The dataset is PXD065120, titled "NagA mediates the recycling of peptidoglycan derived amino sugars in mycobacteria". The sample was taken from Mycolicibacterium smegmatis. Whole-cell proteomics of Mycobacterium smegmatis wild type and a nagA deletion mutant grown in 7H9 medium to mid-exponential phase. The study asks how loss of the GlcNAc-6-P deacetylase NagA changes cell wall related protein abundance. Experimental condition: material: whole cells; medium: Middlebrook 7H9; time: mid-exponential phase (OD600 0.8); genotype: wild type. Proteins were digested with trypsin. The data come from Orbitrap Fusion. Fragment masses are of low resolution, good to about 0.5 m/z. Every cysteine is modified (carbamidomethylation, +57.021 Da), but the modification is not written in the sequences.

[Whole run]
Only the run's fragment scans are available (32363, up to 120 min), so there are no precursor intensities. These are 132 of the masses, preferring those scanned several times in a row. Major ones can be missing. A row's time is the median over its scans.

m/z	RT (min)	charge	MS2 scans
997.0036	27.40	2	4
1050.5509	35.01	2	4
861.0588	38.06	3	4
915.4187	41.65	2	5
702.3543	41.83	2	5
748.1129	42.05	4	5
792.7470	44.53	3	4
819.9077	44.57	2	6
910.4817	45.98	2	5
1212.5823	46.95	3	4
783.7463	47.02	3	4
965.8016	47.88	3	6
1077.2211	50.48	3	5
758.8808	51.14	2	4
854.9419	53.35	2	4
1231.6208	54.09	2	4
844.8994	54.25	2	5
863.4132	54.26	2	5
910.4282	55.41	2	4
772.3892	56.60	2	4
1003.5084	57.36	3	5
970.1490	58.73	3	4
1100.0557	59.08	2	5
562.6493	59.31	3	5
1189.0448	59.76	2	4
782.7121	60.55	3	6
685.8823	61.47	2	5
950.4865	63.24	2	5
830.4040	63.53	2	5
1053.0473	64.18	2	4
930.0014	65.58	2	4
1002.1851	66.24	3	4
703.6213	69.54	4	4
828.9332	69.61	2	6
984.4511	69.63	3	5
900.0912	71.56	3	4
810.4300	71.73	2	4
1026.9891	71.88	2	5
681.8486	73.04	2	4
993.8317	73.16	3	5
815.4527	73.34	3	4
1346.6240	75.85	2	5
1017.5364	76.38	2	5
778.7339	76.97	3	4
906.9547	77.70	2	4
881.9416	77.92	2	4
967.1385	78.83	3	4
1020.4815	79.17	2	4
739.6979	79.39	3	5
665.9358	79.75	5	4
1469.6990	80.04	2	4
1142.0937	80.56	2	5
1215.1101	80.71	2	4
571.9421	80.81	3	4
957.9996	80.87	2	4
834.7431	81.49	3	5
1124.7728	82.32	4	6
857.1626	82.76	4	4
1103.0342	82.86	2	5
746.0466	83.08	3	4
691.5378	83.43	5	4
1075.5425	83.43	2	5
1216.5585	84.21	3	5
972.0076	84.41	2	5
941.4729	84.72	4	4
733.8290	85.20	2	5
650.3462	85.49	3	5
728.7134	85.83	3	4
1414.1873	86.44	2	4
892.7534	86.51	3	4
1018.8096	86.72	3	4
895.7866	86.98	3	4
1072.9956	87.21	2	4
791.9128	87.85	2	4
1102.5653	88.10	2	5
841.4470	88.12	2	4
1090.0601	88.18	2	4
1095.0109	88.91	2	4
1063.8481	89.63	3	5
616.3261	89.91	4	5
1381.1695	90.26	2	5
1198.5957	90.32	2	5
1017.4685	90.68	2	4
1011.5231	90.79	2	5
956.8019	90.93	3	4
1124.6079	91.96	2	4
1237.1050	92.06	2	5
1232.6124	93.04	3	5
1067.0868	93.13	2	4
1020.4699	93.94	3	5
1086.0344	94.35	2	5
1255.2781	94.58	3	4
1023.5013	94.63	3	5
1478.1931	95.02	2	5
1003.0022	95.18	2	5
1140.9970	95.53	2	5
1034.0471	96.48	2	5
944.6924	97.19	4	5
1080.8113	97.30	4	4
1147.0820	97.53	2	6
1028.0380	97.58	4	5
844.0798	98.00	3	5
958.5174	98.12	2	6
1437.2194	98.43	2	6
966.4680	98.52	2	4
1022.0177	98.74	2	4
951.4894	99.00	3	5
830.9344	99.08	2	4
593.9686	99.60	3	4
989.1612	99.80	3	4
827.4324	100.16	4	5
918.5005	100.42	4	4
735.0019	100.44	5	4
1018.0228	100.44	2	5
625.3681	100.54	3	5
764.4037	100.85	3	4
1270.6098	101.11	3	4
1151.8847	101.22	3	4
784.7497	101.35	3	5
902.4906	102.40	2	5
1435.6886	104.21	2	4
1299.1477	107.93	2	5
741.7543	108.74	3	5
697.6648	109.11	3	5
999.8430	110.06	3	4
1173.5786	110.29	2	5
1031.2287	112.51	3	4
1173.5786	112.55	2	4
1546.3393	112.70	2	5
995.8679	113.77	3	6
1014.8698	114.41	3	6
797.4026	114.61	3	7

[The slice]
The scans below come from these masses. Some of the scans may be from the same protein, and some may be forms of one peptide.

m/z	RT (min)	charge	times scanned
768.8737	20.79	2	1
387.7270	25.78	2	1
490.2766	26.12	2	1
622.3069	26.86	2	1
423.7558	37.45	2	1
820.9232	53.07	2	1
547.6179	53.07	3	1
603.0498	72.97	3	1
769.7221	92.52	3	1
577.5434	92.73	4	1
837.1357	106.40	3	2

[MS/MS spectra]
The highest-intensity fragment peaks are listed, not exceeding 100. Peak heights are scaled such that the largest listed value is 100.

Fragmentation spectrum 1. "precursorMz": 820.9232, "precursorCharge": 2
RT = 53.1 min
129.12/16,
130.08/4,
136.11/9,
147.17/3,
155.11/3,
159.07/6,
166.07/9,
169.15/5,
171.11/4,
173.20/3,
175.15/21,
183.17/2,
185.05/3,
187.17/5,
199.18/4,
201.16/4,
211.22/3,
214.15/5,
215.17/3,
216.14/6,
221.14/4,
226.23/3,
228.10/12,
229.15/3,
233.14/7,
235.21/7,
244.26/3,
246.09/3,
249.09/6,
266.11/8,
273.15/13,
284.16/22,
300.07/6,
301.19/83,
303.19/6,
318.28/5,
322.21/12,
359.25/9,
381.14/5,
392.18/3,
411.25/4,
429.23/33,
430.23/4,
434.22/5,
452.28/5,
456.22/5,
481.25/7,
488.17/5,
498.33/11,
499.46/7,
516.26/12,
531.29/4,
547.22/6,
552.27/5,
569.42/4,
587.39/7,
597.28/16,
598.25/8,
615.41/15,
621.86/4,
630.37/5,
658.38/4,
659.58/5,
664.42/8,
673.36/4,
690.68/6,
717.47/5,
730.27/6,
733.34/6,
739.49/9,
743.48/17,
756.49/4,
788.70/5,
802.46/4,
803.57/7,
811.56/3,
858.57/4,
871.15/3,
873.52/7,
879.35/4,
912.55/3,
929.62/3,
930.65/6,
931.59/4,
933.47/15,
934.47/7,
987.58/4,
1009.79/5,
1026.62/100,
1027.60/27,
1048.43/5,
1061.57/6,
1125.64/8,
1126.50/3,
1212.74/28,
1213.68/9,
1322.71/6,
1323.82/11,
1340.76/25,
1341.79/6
Peptide: YHQSVPADLAAEALR (98%)
Source protein: Thymidylate kinase (MSMEG_1873, A0QTK1)
Ions assigned: y1+ at 175.15, y3+ at 359.25, y6+ at 630.37, y7+ at 743.48, y8+ at 858.57, y9+ at 929.62, y10+ at 1026.62, y12+ at 1212.74, y13+ at 1340.76, y14++ at 739.49, b2+ at 301.19, b3+ at 429.23, b4+ at 516.26, b5+ at 615.41, y9-NH3+ at 912.55, y13-H2O+ at 1322.71, y13-NH3+ at 1323.82, b2-NH3+ at 284.16, b3-H2O+ at 411.25, b4-H2O+ at 498.33, b5-H2O+ at 597.28, a2+ at 273.15, a5+ at 587.39, b3+ isotope at 430.23, y10+ isotope at 1027.60, y12+ isotope at 1213.68, y13+ isotope at 1341.79

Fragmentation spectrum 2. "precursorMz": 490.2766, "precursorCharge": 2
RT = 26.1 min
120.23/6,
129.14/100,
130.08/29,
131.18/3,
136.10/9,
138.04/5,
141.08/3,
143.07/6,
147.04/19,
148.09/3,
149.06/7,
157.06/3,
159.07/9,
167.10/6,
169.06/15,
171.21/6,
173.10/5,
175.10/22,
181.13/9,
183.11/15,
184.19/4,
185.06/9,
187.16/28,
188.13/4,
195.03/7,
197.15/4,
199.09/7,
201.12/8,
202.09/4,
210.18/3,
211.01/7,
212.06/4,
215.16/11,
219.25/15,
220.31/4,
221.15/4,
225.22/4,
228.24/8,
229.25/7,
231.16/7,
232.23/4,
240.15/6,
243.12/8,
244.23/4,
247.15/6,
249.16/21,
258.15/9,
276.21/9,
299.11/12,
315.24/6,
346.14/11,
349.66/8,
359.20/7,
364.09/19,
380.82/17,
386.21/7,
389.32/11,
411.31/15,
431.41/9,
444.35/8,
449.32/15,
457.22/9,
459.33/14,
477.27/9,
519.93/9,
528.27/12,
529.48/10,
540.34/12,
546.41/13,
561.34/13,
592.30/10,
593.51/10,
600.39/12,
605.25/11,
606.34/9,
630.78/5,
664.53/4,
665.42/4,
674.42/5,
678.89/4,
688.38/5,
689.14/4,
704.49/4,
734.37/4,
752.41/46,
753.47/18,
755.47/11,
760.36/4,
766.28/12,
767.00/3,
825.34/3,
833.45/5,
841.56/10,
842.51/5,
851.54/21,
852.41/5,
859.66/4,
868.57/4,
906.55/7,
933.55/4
Peptide: KVFTDIEK (99%)
Source protein: GntR family transcriptional regulator (MSMEI_2837, I7G7S7)
Ions assigned: y1+ at 147.04, y2+ at 276.21, y3+ at 389.32, y5+ at 605.25, y6+ at 752.41, y7+ at 851.54, b2+ at 228.24, b6+ at 704.49, y1-H2O+ at 129.14, y2-H2O+ at 258.15, y6-H2O+ at 734.37, b2-H2O+ at 210.18, b4-NH3+ at 459.33, imm F at 120.23, y6+ isotope at 753.47, y7+ isotope at 852.41

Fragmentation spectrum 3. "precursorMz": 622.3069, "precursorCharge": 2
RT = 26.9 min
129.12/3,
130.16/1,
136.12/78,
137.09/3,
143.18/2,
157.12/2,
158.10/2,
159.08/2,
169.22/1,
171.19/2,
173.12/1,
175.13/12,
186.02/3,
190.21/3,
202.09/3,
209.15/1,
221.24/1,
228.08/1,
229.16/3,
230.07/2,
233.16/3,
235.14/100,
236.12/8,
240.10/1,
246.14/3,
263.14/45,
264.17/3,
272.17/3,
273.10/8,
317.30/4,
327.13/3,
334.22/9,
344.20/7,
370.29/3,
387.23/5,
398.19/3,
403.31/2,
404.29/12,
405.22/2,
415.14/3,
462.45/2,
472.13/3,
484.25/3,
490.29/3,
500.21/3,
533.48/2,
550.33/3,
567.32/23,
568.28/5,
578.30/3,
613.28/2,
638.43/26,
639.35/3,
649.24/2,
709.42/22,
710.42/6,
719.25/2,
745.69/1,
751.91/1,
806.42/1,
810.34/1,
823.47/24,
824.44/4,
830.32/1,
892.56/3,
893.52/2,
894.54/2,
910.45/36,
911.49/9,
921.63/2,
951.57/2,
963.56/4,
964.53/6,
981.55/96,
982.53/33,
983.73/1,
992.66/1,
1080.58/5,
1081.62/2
Peptide: YVASNAAYSAAR (99%)
Source protein: Thymidylate kinase (MSMEG_1873, A0QTK1)
Ions assigned: y1+ at 175.13, y3+ at 317.30, y4+ at 404.29, y5+ at 567.32, y6+ at 638.43, y7+ at 709.42, y8+ at 823.47, y9+ at 910.45, y10+ at 981.55, y11+ at 1080.58, b2+ at 263.14, b3+ at 334.22, y2-NH3+ at 229.16, y4-NH3+ at 387.23, y5-NH3+ at 550.33, y9-H2O+ at 892.56, y10-H2O+ at 963.56, y10-NH3+ at 964.53, a2+ at 235.14, a6+ at 578.30, y4+ isotope at 405.22, y5+ isotope at 568.28, y6+ isotope at 639.35, y7+ isotope at 710.42, y8+ isotope at 824.44, y9+ isotope at 911.49, y10+ isotope at 982.53, y11+ isotope at 1081.62

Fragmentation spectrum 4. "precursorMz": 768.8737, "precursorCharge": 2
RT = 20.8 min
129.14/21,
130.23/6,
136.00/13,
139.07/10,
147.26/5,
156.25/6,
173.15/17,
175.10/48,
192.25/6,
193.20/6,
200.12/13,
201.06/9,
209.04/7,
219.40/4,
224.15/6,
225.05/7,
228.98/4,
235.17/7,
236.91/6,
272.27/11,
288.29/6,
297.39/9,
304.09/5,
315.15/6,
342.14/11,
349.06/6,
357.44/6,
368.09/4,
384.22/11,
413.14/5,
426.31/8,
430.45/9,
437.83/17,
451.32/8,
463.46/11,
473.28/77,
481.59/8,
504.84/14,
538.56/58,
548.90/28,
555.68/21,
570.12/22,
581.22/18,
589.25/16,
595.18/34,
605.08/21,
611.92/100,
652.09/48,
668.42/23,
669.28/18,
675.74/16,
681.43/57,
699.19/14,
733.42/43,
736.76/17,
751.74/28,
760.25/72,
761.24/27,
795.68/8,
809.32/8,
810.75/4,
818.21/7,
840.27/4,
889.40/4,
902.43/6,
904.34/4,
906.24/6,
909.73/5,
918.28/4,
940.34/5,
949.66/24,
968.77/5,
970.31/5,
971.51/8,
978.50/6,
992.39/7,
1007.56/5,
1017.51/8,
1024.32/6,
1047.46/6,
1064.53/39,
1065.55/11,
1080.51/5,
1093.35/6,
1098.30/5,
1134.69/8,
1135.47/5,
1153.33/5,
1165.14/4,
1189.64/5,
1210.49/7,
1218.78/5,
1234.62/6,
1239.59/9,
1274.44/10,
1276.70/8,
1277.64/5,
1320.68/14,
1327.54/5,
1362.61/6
Peptide: AKDAYERDDGLQR (99%)
Source protein: Thymidylate kinase (MSMEG_1873, A0QTK1)
Ions assigned: y1+ at 175.10, y4+ at 473.28, y7++ at 430.45, y10++ at 611.92, y12++ at 733.42, b2+ at 200.12, b3+ at 315.15, b8+ at 949.66, b9+ at 1064.53, b11+ at 1234.62, b12+ at 1362.61, y8-NH3+ at 971.51, b4-H2O+ at 368.09, b9-NH3+ at 1047.46, precursor-H2O++ at 760.25, imm Y at 136.00, b9+ isotope at 1065.55

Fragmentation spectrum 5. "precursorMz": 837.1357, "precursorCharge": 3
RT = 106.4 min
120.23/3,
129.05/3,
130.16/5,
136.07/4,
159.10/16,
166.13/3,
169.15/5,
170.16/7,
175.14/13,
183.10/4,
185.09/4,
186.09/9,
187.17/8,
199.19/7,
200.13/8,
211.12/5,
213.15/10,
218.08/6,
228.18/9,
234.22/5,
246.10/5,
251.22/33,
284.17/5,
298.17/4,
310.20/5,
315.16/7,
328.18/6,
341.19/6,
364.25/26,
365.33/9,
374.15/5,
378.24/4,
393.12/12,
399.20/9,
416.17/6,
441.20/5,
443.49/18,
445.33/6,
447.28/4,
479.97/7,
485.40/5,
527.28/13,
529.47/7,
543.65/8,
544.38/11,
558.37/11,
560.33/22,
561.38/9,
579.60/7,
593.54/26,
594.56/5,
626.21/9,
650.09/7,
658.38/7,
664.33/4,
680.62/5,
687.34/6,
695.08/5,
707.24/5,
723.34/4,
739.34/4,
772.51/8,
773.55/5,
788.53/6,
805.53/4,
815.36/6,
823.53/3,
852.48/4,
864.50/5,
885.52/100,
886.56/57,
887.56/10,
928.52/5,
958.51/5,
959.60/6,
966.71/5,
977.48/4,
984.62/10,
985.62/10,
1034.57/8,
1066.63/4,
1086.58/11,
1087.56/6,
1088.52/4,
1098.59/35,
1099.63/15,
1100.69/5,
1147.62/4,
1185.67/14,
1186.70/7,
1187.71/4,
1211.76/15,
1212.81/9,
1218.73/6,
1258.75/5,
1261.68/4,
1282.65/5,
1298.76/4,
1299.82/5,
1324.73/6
Peptide: LHLPVPDWQVLLNVPTELAAQR (99%)
Source protein: Thymidylate kinase (MSMEG_1873, A0QTK1)
Ions assigned: y1+ at 175.14, y3+ at 374.15, y4+ at 445.33, y5+ at 558.37, y6+ at 687.34, y7+ at 788.53, y8+ at 885.52, y8++ at 443.49, y9+ at 984.62, y10+ at 1098.59, y11+ at 1211.76, y12+ at 1324.73, b2+ at 251.22, b3+ at 364.25, b5+ at 560.33, b7+ at 772.51, b8+ at 958.51, b9+ at 1086.58, b10+ at 1185.67, b10++ at 593.54, b11+ at 1298.76, imm W at 159.10, b3+ isotope at 365.33, b5+ isotope at 561.38, b7+ isotope at 773.55, y8+ isotope at 886.56, b9+ isotope at 1087.56, y10+ isotope at 1099.63, b10+ isotope at 1186.70, y11+ isotope at 1212.81

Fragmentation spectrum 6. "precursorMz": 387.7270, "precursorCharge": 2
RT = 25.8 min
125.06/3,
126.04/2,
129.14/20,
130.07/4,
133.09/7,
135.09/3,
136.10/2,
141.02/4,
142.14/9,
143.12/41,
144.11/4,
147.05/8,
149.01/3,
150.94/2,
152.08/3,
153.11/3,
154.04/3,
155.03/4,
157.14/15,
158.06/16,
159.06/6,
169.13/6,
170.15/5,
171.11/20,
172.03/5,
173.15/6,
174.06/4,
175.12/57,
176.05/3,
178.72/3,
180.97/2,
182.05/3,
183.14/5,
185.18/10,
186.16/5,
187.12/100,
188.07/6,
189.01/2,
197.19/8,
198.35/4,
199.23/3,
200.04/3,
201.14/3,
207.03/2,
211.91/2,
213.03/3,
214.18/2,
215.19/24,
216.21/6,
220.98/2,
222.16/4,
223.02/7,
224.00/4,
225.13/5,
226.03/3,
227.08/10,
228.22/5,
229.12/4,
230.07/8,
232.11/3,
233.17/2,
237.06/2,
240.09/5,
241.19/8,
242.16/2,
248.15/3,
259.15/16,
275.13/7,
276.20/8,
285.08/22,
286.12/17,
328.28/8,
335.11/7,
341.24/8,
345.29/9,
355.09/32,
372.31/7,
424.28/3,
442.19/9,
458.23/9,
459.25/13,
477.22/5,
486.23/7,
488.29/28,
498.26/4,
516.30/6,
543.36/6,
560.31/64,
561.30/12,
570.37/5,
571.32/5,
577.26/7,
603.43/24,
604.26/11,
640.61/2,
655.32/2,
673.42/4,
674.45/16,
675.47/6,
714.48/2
Peptide: TLTNGLR (98%)
Source protein: Thymidylate kinase (MSMEG_1873, A0QTK1)
Ions assigned: y1+ at 175.12, y3+ at 345.29, y4+ at 459.25, y4++ at 230.07, y5+ at 560.31, y6+ at 673.42, b2+ at 215.19, y1-H2O+ at 157.14, y1-NH3+ at 158.06, b2-H2O+ at 197.19, a2+ at 187.12, y5+ isotope at 561.30

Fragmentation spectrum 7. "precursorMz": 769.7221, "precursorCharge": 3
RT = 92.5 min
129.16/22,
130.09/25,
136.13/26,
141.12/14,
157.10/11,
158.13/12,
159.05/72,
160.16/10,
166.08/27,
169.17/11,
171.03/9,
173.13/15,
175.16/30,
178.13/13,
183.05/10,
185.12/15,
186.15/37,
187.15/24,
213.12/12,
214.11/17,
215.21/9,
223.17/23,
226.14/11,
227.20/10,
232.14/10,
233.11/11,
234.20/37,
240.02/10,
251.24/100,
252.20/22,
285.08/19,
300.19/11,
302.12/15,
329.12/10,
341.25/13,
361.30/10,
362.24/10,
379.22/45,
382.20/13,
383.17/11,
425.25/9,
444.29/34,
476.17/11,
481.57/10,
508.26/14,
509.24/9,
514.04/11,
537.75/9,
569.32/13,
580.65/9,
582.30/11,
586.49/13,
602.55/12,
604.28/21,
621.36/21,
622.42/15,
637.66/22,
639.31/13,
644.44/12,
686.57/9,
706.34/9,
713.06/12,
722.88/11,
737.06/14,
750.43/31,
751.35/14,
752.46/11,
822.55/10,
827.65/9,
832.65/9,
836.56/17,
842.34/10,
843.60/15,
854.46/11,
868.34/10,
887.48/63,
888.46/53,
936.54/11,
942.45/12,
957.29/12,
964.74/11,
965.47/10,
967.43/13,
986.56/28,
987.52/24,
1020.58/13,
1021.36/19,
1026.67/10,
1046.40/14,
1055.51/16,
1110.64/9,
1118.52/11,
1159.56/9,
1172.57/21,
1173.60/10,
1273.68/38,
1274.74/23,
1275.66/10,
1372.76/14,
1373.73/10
Peptide: LHQGVDGEVVTWVHELEFGR (99%)
Source protein: Thymidylate kinase (MSMEG_1873, A0QTK1)
Ions assigned: y1+ at 175.16, y2+ at 232.14, y4+ at 508.26, y5+ at 621.36, y6+ at 750.43, y7+ at 887.48, y7++ at 444.29, y8+ at 986.56, y9+ at 1172.57, y10+ at 1273.68, y11+ at 1372.76, y16++ at 936.54, b2+ at 251.24, y1-NH3+ at 158.13, a2+ at 223.17, b3-NH3+ or y3-NH3+ at 362.24, y3+ or b3+ at 379.22, y17++ or b17++ at 965.47, imm W at 159.05, y6+ isotope at 751.35, y9+ isotope at 1173.60, y10+ isotope at 1274.74, y11+ isotope at 1373.73

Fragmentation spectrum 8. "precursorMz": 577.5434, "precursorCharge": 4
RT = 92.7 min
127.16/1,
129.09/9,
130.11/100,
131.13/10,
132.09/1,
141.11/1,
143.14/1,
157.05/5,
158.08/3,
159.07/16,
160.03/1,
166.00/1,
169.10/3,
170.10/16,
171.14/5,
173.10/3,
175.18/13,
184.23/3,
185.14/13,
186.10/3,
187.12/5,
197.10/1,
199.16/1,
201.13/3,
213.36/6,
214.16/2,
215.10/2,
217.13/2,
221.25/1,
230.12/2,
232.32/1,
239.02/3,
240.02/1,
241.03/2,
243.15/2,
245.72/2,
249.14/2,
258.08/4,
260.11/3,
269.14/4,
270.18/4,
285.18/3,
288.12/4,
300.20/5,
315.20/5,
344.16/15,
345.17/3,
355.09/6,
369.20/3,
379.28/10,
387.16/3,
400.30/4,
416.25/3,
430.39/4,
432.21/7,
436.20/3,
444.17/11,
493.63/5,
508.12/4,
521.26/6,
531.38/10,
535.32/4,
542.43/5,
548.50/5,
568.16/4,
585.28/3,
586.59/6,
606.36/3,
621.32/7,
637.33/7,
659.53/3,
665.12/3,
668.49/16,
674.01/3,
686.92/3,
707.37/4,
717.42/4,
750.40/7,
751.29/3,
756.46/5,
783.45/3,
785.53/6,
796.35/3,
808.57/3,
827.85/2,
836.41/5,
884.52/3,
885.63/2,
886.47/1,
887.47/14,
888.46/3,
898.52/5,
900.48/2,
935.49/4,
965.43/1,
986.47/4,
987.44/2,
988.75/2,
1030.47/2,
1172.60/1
The same neutral mass as scan 7, in a different charge state and at about the same time. Recurring here: scan 7's y1+, y5+, y6+, y7+, y7++ and y8+.
Peptide: LHQGVDGEVVTWVHELEFGR (99%)
Source protein: Thymidylate kinase (MSMEG_1873, A0QTK1)
Ions assigned: y1+ at 175.18, y5+ at 621.32, y6+ at 750.40, y7+ at 887.47, y7++ at 444.17, y8+ at 986.47, y10++ at 637.33, y11++ at 686.92, b4+ at 436.20, b5+ at 535.32, b7+ at 707.37, b8+ at 836.41, b9+ at 935.49, y3+ or b3+ at 379.28, imm W at 159.07, y6+ isotope at 751.29, y7+ isotope at 888.46, y8+ isotope at 987.44

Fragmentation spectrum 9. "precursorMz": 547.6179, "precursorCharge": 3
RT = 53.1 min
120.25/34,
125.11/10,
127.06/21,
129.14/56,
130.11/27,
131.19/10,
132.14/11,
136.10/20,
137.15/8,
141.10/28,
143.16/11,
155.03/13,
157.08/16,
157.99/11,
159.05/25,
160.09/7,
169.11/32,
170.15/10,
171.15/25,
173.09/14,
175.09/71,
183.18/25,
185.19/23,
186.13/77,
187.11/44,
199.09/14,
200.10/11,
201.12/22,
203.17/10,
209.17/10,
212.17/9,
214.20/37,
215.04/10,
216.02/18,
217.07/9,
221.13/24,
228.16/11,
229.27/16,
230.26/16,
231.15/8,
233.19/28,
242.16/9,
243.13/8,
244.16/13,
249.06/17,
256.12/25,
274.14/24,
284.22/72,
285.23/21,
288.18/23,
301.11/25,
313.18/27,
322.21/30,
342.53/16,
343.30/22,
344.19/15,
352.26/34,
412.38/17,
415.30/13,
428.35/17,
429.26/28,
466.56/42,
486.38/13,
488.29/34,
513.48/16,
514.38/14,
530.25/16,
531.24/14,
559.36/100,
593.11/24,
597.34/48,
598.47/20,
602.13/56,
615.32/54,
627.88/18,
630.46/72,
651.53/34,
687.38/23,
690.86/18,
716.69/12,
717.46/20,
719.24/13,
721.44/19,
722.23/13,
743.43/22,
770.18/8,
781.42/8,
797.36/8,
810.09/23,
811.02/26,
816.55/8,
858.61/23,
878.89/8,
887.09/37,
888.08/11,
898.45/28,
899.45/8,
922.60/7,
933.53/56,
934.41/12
Same neutral mass as scan 1, in a different charge state and at about the same time. Recurring here: scan 1's b2+, b3+, b5+, y1+, y6+ and y7+.
Peptide: YHQSVPADLAAEALR (99%)
Source protein: Thymidylate kinase (MSMEG_1873, A0QTK1)
Ions assigned: y1+ at 175.09, y2+ at 288.18, y4+ at 488.29, y5+ at 559.36, y6+ at 630.46, y7+ at 743.43, b2+ at 301.11, b3+ at 429.26, b5+ at 615.32, b8+ at 898.45, b5-H2O+ at 597.34, imm Y at 136.10, b5-H2O+ isotope at 598.47, b8+ isotope at 899.45

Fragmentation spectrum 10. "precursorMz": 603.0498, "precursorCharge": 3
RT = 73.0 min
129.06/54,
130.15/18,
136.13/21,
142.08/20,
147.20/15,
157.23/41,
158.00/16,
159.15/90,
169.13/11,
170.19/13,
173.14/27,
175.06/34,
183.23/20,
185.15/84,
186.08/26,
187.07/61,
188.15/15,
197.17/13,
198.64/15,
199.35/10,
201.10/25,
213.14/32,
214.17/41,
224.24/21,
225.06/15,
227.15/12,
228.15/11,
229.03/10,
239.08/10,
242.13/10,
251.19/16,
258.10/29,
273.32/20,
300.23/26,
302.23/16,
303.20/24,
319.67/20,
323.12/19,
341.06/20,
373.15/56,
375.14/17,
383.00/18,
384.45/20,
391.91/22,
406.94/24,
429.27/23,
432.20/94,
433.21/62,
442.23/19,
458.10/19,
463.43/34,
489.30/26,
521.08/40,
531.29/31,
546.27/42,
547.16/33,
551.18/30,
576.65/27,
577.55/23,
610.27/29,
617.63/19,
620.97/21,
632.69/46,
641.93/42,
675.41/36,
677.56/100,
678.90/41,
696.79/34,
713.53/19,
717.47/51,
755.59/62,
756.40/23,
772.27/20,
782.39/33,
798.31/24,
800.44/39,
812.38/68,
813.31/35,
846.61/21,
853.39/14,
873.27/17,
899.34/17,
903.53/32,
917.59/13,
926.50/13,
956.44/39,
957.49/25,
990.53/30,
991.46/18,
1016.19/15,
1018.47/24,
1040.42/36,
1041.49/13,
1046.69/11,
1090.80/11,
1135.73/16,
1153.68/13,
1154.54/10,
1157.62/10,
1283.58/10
Peptide: RLLPALLVMTLAVVAAR (90%)
Source protein: Transmembrane acyltransferase (MSMEI_5384, I7FKJ7)
Ions assigned: y1+ at 175.06, y3++ at 159.15, y8+ at 800.44, b5+ at 551.18, b13++ at 696.79, a1+ at 129.06, a2+ at 242.13

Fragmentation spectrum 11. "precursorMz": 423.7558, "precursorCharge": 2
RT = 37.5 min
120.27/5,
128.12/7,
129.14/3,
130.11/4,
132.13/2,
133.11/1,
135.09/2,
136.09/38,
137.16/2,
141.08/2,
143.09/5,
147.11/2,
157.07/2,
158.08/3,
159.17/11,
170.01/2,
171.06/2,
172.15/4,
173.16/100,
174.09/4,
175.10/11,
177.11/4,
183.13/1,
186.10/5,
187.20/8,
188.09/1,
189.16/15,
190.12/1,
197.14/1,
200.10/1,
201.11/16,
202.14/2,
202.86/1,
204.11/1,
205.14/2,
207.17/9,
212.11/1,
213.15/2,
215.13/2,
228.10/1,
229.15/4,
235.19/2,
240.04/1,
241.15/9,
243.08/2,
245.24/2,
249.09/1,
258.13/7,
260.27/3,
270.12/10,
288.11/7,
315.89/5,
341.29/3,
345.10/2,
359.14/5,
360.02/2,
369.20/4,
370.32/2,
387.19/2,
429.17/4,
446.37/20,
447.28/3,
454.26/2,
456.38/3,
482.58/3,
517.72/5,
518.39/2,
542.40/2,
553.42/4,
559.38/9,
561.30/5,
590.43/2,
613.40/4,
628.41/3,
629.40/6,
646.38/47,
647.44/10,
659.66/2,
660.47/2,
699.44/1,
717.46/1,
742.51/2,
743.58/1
Peptide: TVSGTLIR (98%)
Source protein: Transmembrane acyltransferase (MSMEI_5384, I7FKJ7)
Ions assigned: y1+ at 175.10, y5+ at 559.38, y6+ at 646.38, b2+ at 201.11, b5+ at 446.37, y1-H2O+ at 157.07, y1-NH3+ at 158.08, y6-H2O+ at 628.41, y6-NH3+ at 629.40, b3-H2O+ at 270.12, a2+ at 173.16, b5+ isotope at 447.28, y6+ isotope at 647.44

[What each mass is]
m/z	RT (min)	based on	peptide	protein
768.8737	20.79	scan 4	AKDAYERDDGLQR	Thymidylate kinase (A0QTK1)
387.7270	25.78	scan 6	TLTNGLR	Thymidylate kinase (A0QTK1)
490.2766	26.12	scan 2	KVFTDIEK	GntR family transcriptional regulator (I7G7S7)
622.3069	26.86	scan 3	YVASNAAYSAAR	Thymidylate kinase (A0QTK1)
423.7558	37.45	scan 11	TVSGTLIR	Transmembrane acyltransferase (I7FKJ7)
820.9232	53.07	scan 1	YHQSVPADLAAEALR	Thymidylate kinase (A0QTK1)
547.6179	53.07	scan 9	YHQSVPADLAAEALR	Thymidylate kinase (A0QTK1)
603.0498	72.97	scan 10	RLLPALLVMTLAVVAAR	Transmembrane acyltransferase (I7FKJ7)
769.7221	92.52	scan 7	LHQGVDGEVVTWVHELEFGR	Thymidylate kinase (A0QTK1)
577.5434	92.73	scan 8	LHQGVDGEVVTWVHELEFGR	Thymidylate kinase (A0QTK1)
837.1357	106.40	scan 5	LHLPVPDWQVLLNVPTELAAQR	Thymidylate kinase (A0QTK1)

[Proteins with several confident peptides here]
- Scans 1, 3, 4, 5, 6, 7, 8 and 9: 6 peptides of Thymidylate kinase (MSMEG_1873, A0QTK1). These scans cover residues 15-21, 39-53, 96-149 and 161-173 of its 210 residues.
- Scans 10 and 11: 2 peptides of Transmembrane acyltransferase (MSMEI_5384, I7FKJ7). These scans cover residues 89-105 and 244-251 of its 669 residues.